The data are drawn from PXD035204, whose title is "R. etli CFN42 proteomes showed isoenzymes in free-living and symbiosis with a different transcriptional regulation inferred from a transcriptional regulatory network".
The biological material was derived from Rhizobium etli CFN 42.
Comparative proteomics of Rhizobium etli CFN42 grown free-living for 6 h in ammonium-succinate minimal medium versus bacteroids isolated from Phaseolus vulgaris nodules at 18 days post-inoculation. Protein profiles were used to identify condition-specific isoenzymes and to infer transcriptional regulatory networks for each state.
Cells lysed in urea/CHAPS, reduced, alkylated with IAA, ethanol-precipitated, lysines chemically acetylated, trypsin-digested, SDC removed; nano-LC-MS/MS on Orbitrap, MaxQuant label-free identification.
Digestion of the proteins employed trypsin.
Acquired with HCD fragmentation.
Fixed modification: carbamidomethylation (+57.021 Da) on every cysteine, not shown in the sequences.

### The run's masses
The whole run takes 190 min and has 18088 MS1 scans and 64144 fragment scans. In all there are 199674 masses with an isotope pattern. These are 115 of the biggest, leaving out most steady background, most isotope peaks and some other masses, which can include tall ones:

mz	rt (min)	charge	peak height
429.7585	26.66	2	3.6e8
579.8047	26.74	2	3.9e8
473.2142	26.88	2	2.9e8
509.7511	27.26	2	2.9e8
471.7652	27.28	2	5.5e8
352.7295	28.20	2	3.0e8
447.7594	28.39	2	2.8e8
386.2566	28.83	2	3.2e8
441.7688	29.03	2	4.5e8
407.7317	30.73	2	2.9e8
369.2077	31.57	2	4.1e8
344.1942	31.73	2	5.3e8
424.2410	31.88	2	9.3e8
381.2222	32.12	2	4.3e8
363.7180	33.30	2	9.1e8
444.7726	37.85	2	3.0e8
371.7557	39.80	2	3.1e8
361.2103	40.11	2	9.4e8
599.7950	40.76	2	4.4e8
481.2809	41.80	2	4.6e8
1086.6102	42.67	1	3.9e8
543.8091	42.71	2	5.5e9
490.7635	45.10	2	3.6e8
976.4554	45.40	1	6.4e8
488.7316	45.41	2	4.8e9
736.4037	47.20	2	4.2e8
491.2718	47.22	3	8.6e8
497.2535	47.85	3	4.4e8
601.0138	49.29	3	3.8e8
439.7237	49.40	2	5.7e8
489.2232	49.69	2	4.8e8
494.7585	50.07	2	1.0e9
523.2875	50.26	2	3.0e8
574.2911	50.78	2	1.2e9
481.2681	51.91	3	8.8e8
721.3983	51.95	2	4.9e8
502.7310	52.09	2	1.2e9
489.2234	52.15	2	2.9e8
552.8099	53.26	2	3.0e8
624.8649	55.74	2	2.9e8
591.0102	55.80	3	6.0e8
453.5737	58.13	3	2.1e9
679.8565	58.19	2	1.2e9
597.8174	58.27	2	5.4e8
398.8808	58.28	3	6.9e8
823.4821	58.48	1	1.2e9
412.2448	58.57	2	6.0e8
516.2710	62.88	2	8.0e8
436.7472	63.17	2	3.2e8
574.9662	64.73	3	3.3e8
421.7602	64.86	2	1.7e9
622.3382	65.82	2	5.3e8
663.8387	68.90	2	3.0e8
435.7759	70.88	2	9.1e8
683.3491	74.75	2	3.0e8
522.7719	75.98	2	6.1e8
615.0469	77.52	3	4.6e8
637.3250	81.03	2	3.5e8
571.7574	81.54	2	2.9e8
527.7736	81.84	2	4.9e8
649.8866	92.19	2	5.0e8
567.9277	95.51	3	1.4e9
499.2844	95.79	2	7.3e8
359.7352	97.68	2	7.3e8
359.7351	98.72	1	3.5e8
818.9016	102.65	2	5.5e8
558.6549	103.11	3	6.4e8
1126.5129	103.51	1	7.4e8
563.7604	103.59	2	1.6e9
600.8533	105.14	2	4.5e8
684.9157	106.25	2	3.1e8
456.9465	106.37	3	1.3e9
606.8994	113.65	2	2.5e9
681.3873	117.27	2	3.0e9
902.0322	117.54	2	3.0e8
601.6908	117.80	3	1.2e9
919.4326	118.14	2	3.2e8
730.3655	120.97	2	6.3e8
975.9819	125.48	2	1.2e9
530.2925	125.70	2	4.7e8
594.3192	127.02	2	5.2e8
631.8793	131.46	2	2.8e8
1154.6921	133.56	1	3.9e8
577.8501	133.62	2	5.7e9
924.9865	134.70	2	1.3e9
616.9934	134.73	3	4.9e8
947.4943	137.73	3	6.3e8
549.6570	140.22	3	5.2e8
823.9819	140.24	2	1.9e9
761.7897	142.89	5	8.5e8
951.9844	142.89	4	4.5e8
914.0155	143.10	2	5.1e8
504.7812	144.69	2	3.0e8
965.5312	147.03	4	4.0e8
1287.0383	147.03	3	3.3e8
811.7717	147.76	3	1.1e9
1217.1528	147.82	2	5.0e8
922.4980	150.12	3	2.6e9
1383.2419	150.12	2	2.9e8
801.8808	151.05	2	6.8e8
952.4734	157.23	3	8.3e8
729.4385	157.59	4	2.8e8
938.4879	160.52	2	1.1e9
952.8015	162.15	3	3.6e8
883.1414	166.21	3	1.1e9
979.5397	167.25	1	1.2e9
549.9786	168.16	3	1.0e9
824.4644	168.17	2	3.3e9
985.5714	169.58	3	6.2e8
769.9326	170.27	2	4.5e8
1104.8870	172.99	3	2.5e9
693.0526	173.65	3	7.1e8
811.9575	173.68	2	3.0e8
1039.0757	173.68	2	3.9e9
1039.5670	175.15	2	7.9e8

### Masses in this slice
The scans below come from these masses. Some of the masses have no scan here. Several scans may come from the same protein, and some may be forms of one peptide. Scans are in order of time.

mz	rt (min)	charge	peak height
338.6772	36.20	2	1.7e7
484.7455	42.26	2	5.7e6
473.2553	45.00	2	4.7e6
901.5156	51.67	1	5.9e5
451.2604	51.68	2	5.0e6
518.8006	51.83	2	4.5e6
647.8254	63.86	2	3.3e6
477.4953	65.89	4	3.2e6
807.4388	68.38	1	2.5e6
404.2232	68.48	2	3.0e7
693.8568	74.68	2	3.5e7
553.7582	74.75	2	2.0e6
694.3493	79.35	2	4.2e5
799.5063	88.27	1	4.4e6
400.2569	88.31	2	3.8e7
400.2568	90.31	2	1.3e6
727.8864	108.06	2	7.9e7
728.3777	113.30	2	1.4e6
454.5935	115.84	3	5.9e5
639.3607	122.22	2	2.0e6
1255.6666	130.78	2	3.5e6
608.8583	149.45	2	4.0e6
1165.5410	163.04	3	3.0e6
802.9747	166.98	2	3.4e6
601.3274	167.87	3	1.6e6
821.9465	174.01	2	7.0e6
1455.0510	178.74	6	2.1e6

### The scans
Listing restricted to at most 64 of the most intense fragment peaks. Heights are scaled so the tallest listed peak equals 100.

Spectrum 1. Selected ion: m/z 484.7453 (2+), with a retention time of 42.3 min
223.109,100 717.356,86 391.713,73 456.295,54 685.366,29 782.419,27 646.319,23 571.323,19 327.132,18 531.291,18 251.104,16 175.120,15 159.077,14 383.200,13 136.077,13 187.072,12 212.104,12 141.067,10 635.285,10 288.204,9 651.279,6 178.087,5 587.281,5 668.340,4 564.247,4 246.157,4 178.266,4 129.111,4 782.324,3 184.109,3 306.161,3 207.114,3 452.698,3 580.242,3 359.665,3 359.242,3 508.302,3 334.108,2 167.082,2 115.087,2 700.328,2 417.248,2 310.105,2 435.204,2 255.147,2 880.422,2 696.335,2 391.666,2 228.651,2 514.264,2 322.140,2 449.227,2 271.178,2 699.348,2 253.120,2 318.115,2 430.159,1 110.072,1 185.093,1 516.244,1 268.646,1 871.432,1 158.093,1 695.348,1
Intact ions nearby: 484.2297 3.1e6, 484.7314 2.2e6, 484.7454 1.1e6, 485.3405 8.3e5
Annotation: y1 (175.120), y2 (246.157), y3 (359.242), y4 (456.295), y4²⁺ (228.651), y5 (571.323), y6 (685.366), y7 (782.419), y7²⁺ (391.713), y8²⁺ (449.227), b2 (187.072), y1-NH3 (158.093), y6-NH3 (668.340), y7-NH3²⁺ (383.200), y8-NH3 (880.422), a2 (159.077), internal PN-CO (184.109), internal PN (212.104), internal DPN (327.132)
Putative IDs:
* ADPNDPIAR | very strong
Looks chimeric with: SYADNELR, 2+, precursor 484.23. Ions: b2 (251.104), y2 (288.204), b3 (322.140), y3 (417.248), y4 (531.291), y5 (646.319), y6 (717.356)

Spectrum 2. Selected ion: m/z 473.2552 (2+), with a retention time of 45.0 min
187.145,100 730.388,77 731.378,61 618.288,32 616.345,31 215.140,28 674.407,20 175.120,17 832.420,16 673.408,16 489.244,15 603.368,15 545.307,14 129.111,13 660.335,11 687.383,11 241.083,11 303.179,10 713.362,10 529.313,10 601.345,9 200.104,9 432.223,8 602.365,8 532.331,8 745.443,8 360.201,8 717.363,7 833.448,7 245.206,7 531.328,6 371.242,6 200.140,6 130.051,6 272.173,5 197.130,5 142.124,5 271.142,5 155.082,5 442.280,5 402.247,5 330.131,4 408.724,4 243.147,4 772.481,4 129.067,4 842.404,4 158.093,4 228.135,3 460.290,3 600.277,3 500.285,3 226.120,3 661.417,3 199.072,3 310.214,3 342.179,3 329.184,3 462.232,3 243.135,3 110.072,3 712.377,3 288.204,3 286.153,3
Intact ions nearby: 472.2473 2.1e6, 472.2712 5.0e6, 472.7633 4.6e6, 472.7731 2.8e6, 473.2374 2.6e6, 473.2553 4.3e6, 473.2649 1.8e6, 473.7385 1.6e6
Annotation: y1 (175.120), y2 (303.179), y3 (360.201), y4 (489.244), y5 (618.288), y6 (731.378), y7 (832.420), b2 (215.140), y1-NH3 (158.093), y2-NH3 (286.153), y5-H2O (600.277), y6-H2O (713.362), b2-H2O (197.130), b3-H2O (310.214), a2 (187.145), internal IE (243.135)
Putative IDs:
* LTIEEGQR | very strong
Looks chimeric with: AGAAAAAATLR, 2+, precursor 472.27. Ions: b2 (129.067), b3 (200.104), b4 (271.142), y2 (288.204), b5 (342.179), y4 (460.290), y5 (531.328), y6 (602.365)

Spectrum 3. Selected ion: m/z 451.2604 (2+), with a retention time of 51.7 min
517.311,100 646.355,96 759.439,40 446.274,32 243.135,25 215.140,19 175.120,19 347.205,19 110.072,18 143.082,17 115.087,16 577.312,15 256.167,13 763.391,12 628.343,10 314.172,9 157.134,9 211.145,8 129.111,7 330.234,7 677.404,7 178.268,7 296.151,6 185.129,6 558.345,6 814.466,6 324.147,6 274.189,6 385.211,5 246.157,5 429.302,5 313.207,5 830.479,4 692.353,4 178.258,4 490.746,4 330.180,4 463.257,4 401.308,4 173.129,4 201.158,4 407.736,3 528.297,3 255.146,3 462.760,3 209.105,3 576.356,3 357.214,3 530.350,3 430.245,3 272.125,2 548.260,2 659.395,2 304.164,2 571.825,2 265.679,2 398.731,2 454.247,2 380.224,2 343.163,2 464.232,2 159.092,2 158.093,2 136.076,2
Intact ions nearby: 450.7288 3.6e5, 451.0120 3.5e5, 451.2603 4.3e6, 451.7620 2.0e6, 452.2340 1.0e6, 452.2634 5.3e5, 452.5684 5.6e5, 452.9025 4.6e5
Annotation: y1 (175.120), y2 (246.157), y3 (347.205), y4 (446.274), y5 (517.311), y6 (646.355), y7 (759.439), y7²⁺ (380.224), y8 (830.479), b2 (143.082), b3 (256.167), b4 (385.211), y1-NH3 (158.093), y3-NH3 (330.180), y6-H2O (628.343), a2 (115.087), a4 (357.214), internal AL-CO (157.134), internal AL (185.129), internal LE-CO (215.140), internal LE (243.135), internal ALE (314.172)
Putative IDs:
* AALEAVTAR | very strong

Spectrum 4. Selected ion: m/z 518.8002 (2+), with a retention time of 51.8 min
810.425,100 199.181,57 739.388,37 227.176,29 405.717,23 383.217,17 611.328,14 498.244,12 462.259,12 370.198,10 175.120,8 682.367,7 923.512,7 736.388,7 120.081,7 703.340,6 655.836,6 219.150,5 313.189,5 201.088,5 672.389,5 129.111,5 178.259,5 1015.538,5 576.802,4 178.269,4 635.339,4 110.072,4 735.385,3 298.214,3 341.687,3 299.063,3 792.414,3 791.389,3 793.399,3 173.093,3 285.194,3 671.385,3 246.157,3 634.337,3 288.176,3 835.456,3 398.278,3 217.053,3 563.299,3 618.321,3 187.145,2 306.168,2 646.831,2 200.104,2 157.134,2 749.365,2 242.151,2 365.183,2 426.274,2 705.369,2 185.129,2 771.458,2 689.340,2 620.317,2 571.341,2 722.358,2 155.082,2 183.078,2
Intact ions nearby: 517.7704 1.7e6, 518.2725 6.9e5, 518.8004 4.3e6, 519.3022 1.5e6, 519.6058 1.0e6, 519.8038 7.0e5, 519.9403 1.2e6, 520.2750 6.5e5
Annotation: y1 (175.120), y2 (246.157), y3 (383.217), y4 (498.244), y5 (611.328), y5²⁺ (306.168), y6 (682.367), y6²⁺ (341.687), y7 (739.388), y7²⁺ (370.198), y8 (810.425), y8²⁺ (405.717), y9 (923.512), y9²⁺ (462.259), b2 (227.176), b3 (298.214), b5 (426.274), y7-NH3 (722.358), y8-H2O (792.414), y8-NH3 (793.399), a2 (199.181), a5 (398.278), internal LA-CO (157.134), internal LA (185.129), internal AGA (200.104), internal LAG (242.151), internal LAGA (313.189), imm. H (110.072)
Putative IDs:
* LLAGAIDHAR | very strong

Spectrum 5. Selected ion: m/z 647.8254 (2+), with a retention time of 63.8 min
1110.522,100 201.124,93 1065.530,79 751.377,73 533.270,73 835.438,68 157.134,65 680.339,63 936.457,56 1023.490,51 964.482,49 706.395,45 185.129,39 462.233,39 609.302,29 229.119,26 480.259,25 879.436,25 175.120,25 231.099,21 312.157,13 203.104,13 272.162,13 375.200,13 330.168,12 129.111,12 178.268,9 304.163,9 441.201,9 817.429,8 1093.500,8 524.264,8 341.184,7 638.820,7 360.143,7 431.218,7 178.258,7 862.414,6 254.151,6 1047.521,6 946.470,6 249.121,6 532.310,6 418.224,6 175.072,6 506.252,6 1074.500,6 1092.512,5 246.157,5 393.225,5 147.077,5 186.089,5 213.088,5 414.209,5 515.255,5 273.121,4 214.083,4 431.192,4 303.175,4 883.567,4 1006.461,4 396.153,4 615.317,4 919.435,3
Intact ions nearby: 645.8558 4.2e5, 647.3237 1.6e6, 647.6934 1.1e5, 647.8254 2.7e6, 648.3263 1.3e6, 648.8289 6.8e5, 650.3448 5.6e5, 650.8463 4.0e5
Annotation: y1 (175.120), y2 (246.157), y3 (393.225), y4 (480.259), y5 (609.302), y6 (680.339), y7 (751.377), y8 (879.436), y9 (936.457), y10 (1023.490), y11 (1110.522), b2 (185.129), b3 (272.162), b7 (615.317), y8-NH3 (862.414), y8-H2O²⁺ (431.218), y9-NH3 (919.435), y10-NH3 (1006.461), y11-H2O (1092.512), y11-NH3 (1093.500), b3-H2O (254.151), b4-H2O (341.184), a2 (157.134), parent-H2O²⁺ (638.820), internal SS-CO (147.077), internal SS (175.072), internal GQ (186.089), internal LS (201.124), internal SGQ (273.121)
Putative IDs:
* ALSSGQAAESFAR | very strong

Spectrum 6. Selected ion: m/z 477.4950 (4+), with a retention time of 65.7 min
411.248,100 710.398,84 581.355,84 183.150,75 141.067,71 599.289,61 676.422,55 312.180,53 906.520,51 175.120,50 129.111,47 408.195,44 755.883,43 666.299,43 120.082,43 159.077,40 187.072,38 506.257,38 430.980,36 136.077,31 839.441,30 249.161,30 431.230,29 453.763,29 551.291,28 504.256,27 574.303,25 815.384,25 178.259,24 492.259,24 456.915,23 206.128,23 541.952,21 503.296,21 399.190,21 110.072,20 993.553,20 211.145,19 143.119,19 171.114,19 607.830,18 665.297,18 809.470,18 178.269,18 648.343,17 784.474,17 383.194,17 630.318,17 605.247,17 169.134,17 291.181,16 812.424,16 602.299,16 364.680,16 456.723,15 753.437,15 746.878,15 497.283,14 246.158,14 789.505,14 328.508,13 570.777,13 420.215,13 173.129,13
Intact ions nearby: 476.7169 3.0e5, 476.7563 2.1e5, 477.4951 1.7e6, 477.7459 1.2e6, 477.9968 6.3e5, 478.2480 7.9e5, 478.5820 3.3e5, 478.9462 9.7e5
Annotation: y1 (175.120), y2 (312.180), y3 (411.248), y3²⁺ (206.128), y5 (581.355), y5²⁺ (291.181), y6 (710.398), y7 (809.470), y8 (906.520), y8²⁺ (453.763), y9 (993.553), y9²⁺ (497.283), y14²⁺ (755.883), y14³⁺ (504.256), y15²⁺ (812.424), y15³⁺ (541.952), y16³⁺ (574.303), y16⁴⁺ (430.980), b2 (187.072), b12²⁺ (599.289), y14-H2O²⁺ (746.878), a2 (159.077), internal IG-CO (143.119), internal IG (171.114), internal PI-CO (183.150), internal PI (211.145), internal DPIG (383.194), imm. H (110.072), y16⁴⁺ iso1 (431.230)
Putative IDs:
* ADPIGDHAHSPVEGIVHR | very strong

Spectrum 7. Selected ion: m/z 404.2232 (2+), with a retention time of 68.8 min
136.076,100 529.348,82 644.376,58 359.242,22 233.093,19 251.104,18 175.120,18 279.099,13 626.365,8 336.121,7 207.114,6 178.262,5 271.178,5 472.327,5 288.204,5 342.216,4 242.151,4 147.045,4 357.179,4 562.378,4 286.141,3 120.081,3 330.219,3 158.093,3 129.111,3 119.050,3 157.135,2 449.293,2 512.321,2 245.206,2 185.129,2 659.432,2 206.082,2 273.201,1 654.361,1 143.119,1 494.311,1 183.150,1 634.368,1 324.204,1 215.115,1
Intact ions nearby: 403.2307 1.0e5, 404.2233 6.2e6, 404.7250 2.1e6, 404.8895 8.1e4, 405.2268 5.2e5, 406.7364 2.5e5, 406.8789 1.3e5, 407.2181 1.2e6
Annotation: y1 (175.120), y2 (288.204), y3 (359.242), y4 (472.327), y5 (529.348), y6 (644.376), b2 (279.099), b3 (336.121), y1-NH3 (158.093), y2-NH3 (271.178), y3-NH3 (342.216), y5-NH3 (512.321), y6-H2O (626.365), a2 (251.104), internal LA-CO (157.135), internal LA (185.129), internal GLA (242.151), internal DGL (286.141), internal DGLA (357.179), imm. Y (136.076)
Putative IDs:
* YDGLAIR | very strong

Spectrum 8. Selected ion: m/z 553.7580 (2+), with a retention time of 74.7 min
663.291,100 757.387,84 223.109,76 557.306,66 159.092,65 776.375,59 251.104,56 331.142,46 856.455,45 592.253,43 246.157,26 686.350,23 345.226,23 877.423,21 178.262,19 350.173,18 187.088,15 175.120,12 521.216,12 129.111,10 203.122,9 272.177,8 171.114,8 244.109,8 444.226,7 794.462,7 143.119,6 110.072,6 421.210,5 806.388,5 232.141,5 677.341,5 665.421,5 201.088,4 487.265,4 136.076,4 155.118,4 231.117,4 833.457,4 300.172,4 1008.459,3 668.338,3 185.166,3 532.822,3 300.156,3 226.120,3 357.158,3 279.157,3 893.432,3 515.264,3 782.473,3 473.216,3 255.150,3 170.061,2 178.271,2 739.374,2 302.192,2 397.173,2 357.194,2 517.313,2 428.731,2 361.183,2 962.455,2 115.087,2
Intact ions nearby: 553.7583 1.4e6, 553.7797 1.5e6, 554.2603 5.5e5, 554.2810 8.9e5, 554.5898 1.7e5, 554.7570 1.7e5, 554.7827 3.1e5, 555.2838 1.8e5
Annotation: y1 (175.120), y2 (246.157), y3 (361.183), y4 (521.216), y5 (592.253), y6 (663.291), y7 (776.375), y8 (962.455), b3 (331.142), b4 (444.226), b5 (515.264), y8-NH3²⁺ (473.216), a5 (487.265), internal GWL (357.194), imm. W (159.092)
Putative IDs:
* SGWLAACDAR | very strong
Looks chimeric with: SYVAEPDLGR, 2+, precursor 553.78. Ions: y2 (232.141), b2 (251.104), y3 (345.226), b3 (350.173), b4 (421.210), y5 (557.306), y6 (686.350), y7 (757.387), y8 (856.455)

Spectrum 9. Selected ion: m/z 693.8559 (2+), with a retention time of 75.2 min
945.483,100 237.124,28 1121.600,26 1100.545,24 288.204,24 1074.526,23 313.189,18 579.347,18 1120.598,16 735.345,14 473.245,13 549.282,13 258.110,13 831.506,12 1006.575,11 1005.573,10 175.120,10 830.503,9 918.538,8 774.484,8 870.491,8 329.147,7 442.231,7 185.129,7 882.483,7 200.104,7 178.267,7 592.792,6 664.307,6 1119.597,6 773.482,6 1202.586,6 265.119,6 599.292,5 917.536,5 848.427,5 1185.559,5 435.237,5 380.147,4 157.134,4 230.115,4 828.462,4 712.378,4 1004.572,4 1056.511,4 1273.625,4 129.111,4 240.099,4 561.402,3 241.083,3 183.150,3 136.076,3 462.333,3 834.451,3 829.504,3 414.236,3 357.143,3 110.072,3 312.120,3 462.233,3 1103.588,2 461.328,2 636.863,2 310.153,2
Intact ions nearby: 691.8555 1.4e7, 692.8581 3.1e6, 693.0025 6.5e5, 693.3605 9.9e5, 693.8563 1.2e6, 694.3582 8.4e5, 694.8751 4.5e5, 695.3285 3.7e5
Annotation: y1 (175.120), y3 (435.237), y4 (549.282), y5 (664.307), y6 (735.345), y7 (848.427), y8 (945.483), y8²⁺ (473.245), y9 (1074.526), y10 (1202.586), y11 (1273.625), b2 (185.129), b3 (313.189), b4 (442.231), y9-H2O (1056.511), y10-NH3 (1185.559), y10-H2O²⁺ (592.792), a2 (157.134), a4 (414.236), internal AQ (200.104), internal QE-CO (230.115), internal QE-H2O (240.099), internal QE (258.110), imm. Y (136.076)
Putative IDs:
* IAQEPIADNPYR | very strong
Looks chimeric with: AAEGASHVVNCVGILHETGR, 3+, precursor 693.02. Ions: b4 (329.147), y4 (462.233), y5 (599.292), y6 (712.378), y8 (882.483)

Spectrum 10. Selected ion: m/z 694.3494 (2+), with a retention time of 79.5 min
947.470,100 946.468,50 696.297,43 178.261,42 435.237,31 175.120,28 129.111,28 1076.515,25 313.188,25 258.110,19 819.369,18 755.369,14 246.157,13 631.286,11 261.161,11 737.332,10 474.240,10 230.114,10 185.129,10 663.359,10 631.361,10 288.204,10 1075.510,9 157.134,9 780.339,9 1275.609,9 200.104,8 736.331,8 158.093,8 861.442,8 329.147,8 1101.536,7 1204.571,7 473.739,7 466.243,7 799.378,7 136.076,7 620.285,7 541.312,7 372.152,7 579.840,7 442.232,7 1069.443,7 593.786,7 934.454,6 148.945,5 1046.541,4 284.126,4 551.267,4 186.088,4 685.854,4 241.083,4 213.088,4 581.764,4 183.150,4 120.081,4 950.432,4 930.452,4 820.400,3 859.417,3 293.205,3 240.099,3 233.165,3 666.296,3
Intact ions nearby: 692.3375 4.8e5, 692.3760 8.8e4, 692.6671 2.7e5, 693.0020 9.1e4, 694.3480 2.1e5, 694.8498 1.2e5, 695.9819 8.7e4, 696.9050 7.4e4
Against scan 9, this peptide measures about 0.99 Da heavier. Shared peaks include that scan's b2, b3, b4, y1 and y3. Moved by the same mass, divided by the ion's charge: that scan's y6 to 736.331, y8 to 946.468, y8²⁺ to 473.739, y9 to 1075.510.
Annotation: y1 (175.120), y3 (435.237), y6 (736.331), y8 (946.468), y8²⁺ (473.739), y9 (1075.510), b2 (185.129), b3 (313.188), b4 (442.232), y1-NH3 (158.093), a2 (157.134), internal AQE (329.147), imm. Y (136.076)
Putative IDs:
* IAQEPIADN[+0.9840]PYR | strong

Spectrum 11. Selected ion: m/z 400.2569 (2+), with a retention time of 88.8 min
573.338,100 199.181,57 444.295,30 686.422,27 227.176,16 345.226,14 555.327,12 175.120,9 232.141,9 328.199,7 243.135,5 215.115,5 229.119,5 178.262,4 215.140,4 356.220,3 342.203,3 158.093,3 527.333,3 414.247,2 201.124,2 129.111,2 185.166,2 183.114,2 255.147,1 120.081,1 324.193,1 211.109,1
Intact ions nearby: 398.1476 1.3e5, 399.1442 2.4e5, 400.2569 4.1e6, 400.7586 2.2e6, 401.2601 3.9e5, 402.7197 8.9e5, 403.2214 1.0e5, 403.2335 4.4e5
Annotation: y1 (175.120), y2 (232.141), y3 (345.226), y4 (444.295), y5 (573.338), y6 (686.422), b2 (227.176), b3 (356.220), y1-NH3 (158.093), y2-NH3 (215.115), y3-NH3 (328.199), y5-H2O (555.327), a2 (199.181), internal EV-CO (201.124), internal EV-H2O (211.109), internal LE-CO (215.140), internal EV (229.119), internal LE (243.135), internal LEV-H2O (324.193), internal LEV (342.203)
Putative IDs:
* LLEVIGR | very strong

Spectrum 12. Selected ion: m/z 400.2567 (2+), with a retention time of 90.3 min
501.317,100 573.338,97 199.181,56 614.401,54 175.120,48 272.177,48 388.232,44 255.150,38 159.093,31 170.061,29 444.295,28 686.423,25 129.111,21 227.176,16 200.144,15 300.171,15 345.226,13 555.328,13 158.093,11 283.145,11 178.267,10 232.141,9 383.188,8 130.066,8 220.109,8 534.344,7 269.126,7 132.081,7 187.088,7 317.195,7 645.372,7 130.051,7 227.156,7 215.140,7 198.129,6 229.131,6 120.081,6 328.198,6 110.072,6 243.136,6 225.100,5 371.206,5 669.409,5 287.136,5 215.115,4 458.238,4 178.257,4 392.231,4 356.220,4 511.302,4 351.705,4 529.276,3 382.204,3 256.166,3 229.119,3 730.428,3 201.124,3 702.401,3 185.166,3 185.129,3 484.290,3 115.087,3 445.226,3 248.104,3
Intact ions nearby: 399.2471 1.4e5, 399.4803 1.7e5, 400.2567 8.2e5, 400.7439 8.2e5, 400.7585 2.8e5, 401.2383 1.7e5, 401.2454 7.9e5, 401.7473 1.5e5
The same precursor as scan 11, but 2 min later. Recurring here: scan 11's b2, b3, y1, y2, y3, y4, y5 and y6.
Annotation: y1 (175.120), y2 (232.141), y3 (345.226), y4 (444.295), y5 (573.338), y6 (686.423), b2 (227.176), b3 (356.220), y1-NH3 (158.093), y2-NH3 (215.115), y3-NH3 (328.198), y5-H2O (555.328), a2 (199.181)
Putative IDs:
* LLEVIGR | very strong
Looks chimeric with: WLIAAAR, 2+, precursor 400.74. Ions: b2 (300.171), y3 (317.195), y4 (388.232), y5 (501.317), y6 (614.401)

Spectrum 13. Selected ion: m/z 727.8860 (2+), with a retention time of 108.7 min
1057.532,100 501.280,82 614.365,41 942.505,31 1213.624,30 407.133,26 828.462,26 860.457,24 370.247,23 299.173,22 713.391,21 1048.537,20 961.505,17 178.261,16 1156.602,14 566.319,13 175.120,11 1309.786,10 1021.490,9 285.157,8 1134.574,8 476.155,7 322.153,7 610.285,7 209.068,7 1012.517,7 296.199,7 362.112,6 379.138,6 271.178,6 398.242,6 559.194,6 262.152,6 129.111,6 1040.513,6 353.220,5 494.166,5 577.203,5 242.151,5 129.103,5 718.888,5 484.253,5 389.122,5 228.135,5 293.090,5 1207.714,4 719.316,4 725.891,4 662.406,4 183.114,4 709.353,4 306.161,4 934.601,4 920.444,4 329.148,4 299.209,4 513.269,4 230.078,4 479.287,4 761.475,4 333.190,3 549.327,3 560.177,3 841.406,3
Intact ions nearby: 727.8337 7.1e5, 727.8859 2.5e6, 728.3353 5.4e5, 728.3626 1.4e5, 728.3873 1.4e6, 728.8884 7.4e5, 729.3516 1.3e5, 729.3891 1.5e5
Annotation: y1 (175.120), y2 (262.152), y3 (333.190), y5 (501.280), y6 (614.365), y8 (828.462), y9 (942.505), y10 (1057.532), y11 (1156.602), y12 (1213.624), b3 (242.151), b4 (299.173), b5 (398.242), b6 (513.269), b9 (841.406), y5-NH3 (484.253), y10-NH3 (1040.513), b7-NH3 (610.285), b8-NH3 (709.353), a4 (271.178), a5 (370.247), parent-H2O²⁺ (718.888), internal GIG (228.135), internal DN (230.078), internal VDN (329.148), internal IPAA (353.220)
Putative IDs:
* AGIGVDNVDIPAASR | very strong

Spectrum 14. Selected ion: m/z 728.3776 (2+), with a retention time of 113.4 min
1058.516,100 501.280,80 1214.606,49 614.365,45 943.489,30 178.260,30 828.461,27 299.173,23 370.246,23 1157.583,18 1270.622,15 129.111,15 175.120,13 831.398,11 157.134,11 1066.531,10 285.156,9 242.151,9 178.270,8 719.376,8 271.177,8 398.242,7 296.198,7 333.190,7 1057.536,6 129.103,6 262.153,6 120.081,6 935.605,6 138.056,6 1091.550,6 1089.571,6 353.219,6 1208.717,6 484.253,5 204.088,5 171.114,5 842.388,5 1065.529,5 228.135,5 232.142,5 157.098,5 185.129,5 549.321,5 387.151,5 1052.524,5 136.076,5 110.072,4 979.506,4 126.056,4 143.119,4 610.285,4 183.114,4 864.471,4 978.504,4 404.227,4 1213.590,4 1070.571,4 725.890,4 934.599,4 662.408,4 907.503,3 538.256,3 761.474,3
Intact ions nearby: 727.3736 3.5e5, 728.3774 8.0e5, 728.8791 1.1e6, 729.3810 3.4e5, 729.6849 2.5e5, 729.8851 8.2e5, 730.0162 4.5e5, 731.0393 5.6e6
Compared with scan 13, this peptide measures about 0.98 Da heavier. The peaks in common include scan 13's b4, b5, y1, y2, y3, y5, y6 and y8. Moved by the same mass: that scan's b9 to 842.388, y9 to 943.489, y10 to 1058.516, y11 to 1157.583, y12 to 1214.606.
Annotation: y1 (175.120), y2 (262.153), y3 (333.190), y4 (404.227), y5 (501.280), y6 (614.365), y8 (828.461), y9 (943.489), y10 (1058.516), y11 (1157.583), y12 (1214.606), b3 (242.151), b4 (299.173), b5 (398.242), b9 (842.388), b11 (1052.524), y5-NH3 (484.253), b7-H2O (610.285), a4 (271.177), a5 (370.246), parent-H2O²⁺ (719.376), internal GV-CO (129.103), internal GI-CO (143.119), internal GV (157.098), internal GI (171.114), internal GIG (228.135), internal IPAA (353.219), internal GVDN[+0.9840] (387.151)
Putative IDs:
* AGIGVDN[+0.9840]VDIPAASR | very strong

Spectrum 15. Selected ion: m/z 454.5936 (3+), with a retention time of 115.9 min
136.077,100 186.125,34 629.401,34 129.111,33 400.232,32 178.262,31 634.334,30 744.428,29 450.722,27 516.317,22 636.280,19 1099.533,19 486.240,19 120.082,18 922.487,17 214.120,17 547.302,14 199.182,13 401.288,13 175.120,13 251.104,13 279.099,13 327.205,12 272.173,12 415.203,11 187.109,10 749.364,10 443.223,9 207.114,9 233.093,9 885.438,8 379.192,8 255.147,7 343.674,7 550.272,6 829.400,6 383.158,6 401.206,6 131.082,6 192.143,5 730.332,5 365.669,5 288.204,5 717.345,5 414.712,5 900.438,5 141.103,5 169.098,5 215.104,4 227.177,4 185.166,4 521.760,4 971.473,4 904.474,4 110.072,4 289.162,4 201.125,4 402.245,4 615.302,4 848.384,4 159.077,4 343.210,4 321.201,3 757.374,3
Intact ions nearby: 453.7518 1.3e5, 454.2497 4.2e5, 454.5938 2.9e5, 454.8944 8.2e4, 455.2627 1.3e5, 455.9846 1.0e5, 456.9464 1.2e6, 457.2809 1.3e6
Annotation: none made
Putative IDs: none found

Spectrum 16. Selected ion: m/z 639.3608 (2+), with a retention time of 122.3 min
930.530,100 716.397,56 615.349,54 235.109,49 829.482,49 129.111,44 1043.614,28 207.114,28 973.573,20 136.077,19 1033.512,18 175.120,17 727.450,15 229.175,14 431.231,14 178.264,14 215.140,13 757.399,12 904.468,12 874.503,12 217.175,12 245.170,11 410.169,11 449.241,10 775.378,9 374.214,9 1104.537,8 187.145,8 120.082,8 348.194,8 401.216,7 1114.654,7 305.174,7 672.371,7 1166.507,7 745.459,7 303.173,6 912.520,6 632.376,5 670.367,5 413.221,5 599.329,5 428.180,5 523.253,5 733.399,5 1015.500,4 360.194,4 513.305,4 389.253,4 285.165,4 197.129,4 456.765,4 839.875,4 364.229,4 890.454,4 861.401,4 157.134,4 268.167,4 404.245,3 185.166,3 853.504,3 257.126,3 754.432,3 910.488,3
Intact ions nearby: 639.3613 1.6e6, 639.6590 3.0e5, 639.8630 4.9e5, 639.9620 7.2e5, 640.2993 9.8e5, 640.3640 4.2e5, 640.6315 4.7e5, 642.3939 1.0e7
Annotation: y1 (175.120), y3 (389.253), y5 (615.349), y6 (716.397), y7 (829.482), y8 (930.530), y9 (1043.614), y10 (1114.654), b2 (235.109), b3 (348.194), b4 (449.241), y8-H2O (912.520), y8-H2O²⁺ (456.765), y9-H2O²⁺ (513.305), b4-H2O (431.231), a2 (207.114), internal IT-CO (187.145), internal IT-H2O (197.129), internal IT (215.140), imm. Y (136.077)
Putative IDs:
* YAITLTPEITR | very strong

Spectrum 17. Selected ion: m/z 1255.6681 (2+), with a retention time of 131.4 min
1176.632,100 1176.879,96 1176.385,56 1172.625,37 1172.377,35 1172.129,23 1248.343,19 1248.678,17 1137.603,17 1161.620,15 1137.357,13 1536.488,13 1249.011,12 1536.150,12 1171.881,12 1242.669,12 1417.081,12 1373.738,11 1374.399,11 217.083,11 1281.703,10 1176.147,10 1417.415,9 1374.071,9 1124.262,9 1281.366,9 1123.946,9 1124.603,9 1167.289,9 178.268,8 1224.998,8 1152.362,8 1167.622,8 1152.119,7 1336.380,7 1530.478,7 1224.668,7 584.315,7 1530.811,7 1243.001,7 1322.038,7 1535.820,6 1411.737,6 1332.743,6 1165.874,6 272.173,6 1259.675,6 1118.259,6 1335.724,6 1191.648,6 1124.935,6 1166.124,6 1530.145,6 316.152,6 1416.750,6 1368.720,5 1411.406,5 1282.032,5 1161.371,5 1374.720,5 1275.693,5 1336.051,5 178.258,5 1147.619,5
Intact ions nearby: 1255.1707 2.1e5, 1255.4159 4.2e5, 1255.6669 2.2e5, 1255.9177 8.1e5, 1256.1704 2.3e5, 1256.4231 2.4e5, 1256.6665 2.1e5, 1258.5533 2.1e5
Annotation: none made
Putative IDs: none found

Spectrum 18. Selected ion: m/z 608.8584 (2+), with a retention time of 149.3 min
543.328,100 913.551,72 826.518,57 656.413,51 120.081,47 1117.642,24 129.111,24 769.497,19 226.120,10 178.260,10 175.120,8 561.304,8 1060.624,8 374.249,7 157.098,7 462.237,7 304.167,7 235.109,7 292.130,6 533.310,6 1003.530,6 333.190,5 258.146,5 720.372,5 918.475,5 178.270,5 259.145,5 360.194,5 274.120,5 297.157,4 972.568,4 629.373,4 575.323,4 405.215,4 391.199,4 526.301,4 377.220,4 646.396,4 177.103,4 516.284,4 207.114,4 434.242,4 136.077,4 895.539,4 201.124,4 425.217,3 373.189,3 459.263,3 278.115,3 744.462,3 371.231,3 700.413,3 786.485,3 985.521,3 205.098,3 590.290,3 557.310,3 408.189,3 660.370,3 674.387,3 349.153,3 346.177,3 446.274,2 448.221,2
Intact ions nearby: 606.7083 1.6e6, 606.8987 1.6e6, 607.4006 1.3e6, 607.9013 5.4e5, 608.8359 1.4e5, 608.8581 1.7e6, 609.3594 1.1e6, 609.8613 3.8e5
Annotation: y1 (175.120), y3 (333.190), y4 (446.274), y5 (543.328), y6 (656.413), y7 (769.497), y8 (826.518), y9 (913.551), y10 (1060.624), y11 (1117.642), b2 (157.098), b3 (304.167), b4 (391.199), b5 (448.221), b6 (561.304), b7 (674.387), y5-NH3 (526.301), y9-H2O (895.539), b4-H2O (373.189), a6 (533.310), a7 (646.396), internal GF-CO (177.103), internal GF (205.098), internal FS-CO (207.114), internal FS (235.109), internal SGL (258.146), internal GFS-H2O (274.120), internal GFS (292.130), internal GFSG (349.153), internal SGLL (371.231), internal FSGL (405.215), imm. F (120.081)
Putative IDs:
* VGFSGLLPLGTR | very strong

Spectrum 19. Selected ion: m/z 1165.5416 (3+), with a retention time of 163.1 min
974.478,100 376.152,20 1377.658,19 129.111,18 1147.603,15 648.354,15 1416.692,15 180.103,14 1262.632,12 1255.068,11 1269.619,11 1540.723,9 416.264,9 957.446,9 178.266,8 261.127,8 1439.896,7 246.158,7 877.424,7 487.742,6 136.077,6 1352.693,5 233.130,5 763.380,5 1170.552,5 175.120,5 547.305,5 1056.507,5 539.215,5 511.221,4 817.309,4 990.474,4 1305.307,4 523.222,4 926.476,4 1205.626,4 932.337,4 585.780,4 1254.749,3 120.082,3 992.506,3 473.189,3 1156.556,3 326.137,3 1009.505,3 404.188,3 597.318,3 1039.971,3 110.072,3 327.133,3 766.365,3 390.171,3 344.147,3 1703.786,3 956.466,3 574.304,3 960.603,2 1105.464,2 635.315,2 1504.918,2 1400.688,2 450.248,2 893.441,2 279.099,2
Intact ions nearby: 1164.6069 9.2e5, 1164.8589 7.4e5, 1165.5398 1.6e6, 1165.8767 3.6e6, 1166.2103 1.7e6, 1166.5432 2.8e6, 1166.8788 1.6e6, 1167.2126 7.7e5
Annotation: none made
Putative IDs: not identified

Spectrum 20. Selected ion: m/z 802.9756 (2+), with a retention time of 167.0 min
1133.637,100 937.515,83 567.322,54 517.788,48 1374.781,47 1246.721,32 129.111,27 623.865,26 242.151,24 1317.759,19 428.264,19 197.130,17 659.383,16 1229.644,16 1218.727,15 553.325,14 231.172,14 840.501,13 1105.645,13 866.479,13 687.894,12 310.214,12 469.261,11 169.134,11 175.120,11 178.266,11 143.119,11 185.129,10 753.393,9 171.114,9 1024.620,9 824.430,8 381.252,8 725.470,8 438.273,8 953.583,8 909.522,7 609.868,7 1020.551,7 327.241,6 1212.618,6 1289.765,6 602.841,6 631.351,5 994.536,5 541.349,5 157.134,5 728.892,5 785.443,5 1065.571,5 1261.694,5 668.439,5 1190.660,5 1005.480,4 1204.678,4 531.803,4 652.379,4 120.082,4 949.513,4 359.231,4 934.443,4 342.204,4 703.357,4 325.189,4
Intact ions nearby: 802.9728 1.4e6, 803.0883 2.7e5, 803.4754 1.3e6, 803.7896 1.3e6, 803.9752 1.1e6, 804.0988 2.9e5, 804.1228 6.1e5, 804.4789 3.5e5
Annotation: y2 (231.172), y4 (359.231), y7 (668.439), b2 (185.129), b7 (753.393), b8 (866.479), b9 (937.515), b9²⁺ (469.261), b10²⁺ (517.788), b11 (1133.637), b11²⁺ (567.322), b12 (1246.721), b12²⁺ (623.865), b13 (1317.759), b13²⁺ (659.383), b14 (1374.781), b14²⁺ (687.894), a2 (157.134), a9 (909.522), a11 (1105.645), a12 (1218.727), a13 (1289.765), internal GL-CO (143.119), internal PV-CO (169.134), internal GL (171.114), internal PV (197.130), internal IAG (242.151), internal PVI (310.214), internal LAPV (381.252), internal PVIAG (438.273)
Putative IDs:
* IAADRPELAPVIAGLV | very strong

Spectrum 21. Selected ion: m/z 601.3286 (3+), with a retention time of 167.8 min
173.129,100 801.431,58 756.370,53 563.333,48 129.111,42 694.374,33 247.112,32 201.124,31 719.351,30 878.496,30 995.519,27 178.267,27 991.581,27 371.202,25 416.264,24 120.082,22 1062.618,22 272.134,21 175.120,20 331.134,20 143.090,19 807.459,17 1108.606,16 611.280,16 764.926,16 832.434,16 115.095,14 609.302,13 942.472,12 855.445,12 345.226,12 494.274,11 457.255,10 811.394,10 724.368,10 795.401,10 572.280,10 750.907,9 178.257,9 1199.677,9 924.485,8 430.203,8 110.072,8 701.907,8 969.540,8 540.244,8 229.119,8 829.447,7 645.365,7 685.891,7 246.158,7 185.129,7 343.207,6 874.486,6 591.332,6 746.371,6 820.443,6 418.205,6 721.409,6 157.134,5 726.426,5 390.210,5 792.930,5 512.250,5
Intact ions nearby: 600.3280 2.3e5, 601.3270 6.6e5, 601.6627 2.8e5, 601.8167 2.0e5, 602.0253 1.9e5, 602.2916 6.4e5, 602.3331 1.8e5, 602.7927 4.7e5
Annotation: y1 (175.120), y2 (246.158), y3 (345.226), y4 (416.264), y5 (563.333), y6 (694.374), y7 (807.459), y8 (878.496), y9 (991.581), y10 (1062.618), y11 (1199.677), y14²⁺ (750.907), y15²⁺ (801.431), b2 (201.124), b8 (811.394), b9 (924.485), b10 (995.519), b11 (1108.606), a2 (173.129), internal AI-CO (157.134), internal AI (185.129), imm. H (110.072), imm. F (120.082)
Putative IDs:
* SITTAEHAIALMFAVAR | very strong

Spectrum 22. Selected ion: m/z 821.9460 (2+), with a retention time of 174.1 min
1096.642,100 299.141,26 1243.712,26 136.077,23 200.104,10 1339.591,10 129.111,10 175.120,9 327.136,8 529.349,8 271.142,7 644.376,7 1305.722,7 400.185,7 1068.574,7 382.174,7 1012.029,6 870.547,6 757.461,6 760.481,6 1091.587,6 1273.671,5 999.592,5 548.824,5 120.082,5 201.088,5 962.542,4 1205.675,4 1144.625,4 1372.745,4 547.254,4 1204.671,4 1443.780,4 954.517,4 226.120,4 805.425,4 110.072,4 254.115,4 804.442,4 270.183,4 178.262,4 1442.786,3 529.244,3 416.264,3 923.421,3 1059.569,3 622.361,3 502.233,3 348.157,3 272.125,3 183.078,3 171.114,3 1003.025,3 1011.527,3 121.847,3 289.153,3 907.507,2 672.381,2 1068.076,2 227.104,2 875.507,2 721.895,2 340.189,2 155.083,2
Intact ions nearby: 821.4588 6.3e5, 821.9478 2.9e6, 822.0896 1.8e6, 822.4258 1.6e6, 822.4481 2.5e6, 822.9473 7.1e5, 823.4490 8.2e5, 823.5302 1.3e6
Annotation: y1 (175.120), y3 (416.264), y4 (529.349), y5 (644.376), y6 (757.461), y7 (870.547), y8 (999.592), y9 (1096.642), y9²⁺ (548.824), y10 (1243.712), y10²⁺ (622.361), b2 (201.088), b3 (272.125), b4 (400.185), b5 (547.254), b2-H2O (183.078), b3-H2O (254.115), b4-H2O (382.174), b5-H2O (529.244), internal AQ (200.104), internal PE (227.104), internal AAQ (271.142), internal PEL (340.189), internal QFPE (502.233), imm. F (120.082)
Putative IDs:
* EAAQFPELIDILQR | very strong

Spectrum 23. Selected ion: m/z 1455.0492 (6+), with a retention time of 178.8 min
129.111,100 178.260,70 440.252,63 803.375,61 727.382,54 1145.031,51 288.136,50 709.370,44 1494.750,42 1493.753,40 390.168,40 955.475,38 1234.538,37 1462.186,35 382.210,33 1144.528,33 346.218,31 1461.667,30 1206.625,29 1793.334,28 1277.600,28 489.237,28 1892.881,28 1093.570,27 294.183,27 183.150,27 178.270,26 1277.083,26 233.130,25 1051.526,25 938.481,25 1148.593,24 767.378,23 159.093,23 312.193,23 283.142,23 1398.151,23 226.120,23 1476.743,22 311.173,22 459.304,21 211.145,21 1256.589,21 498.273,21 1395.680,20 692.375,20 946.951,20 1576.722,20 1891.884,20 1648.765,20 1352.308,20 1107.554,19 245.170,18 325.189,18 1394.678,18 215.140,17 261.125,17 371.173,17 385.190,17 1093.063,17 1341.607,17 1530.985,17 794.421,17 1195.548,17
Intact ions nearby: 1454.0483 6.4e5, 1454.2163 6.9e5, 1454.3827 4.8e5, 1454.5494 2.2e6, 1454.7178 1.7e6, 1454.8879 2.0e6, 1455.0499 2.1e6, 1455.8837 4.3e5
Annotation: none made
Putative IDs: not identified

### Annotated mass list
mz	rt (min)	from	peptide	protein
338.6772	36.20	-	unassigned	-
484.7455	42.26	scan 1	ADPNDPIAR	kamA
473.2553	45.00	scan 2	LTIEEGQR	kamA
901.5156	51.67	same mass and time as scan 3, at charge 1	AALEAVTAR	kamA
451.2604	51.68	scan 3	AALEAVTAR	kamA
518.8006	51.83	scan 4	LLAGAIDHAR	Acetyltransferase protein (Q2K9Q7)
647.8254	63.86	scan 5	ALSSGQAAESFAR	deoA
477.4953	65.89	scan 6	ADPIGDHAHSPVEGIVHR	kamA
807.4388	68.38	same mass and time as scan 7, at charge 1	YDGLAIR	serA
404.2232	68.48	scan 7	YDGLAIR	serA
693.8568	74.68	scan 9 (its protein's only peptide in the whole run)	IAQEPIADNPYR	Lipoprotein (Q2K283) (rests on one peptide)
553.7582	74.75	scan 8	SGWLAACDAR	deoA
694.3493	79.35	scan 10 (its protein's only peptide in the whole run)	IAQEPIADN[+0.9840]PYR	Lipoprotein (Q2K283) (rests on one peptide)
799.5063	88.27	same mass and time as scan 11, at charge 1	LLEVIGR	serA
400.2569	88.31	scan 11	LLEVIGR	serA
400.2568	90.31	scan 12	LLEVIGR	serA
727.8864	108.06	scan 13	AGIGVDNVDIPAASR	serA
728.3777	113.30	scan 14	AGIGVDN[+0.9840]VDIPAASR	serA
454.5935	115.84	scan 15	unassigned	-
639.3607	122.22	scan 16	YAITLTPEITR	kamA
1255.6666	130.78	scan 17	unassigned	-
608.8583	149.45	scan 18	VGFSGLLPLGTR	deoA
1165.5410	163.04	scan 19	unassigned	-
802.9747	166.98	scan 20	IAADRPELAPVIAGLV	deoA
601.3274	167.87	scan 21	SITTAEHAIALMFAVAR	serA
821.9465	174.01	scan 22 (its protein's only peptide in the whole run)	EAAQFPELIDILQR	casR (rests on one peptide)
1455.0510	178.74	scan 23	unassigned	-

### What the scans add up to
- Scans 1, 2, 3, 6 and 16: 5 peptides of L-lysine 2,3-aminomutase protein (kamA, Q2K300). These scans cover residues 25-44, 49-57, 74-91 and 284-291 of its 349 residues.
- Scans 5, 8, 18 and 20: 4 peptides of Thymidine phosphorylase (deoA, Q2KDR8). These scans cover residues 300-312, 345-354, 378-389 and 420-435 of its 435 residues.
- Scans 7, 11, 12, 13, 14 and 21: 4 peptides of D-3-phosphoglycerate dehydrogenase (serA, Q2K4M6). These scans cover residues 39-52, 74-88 and 101-117 of its 531 residues.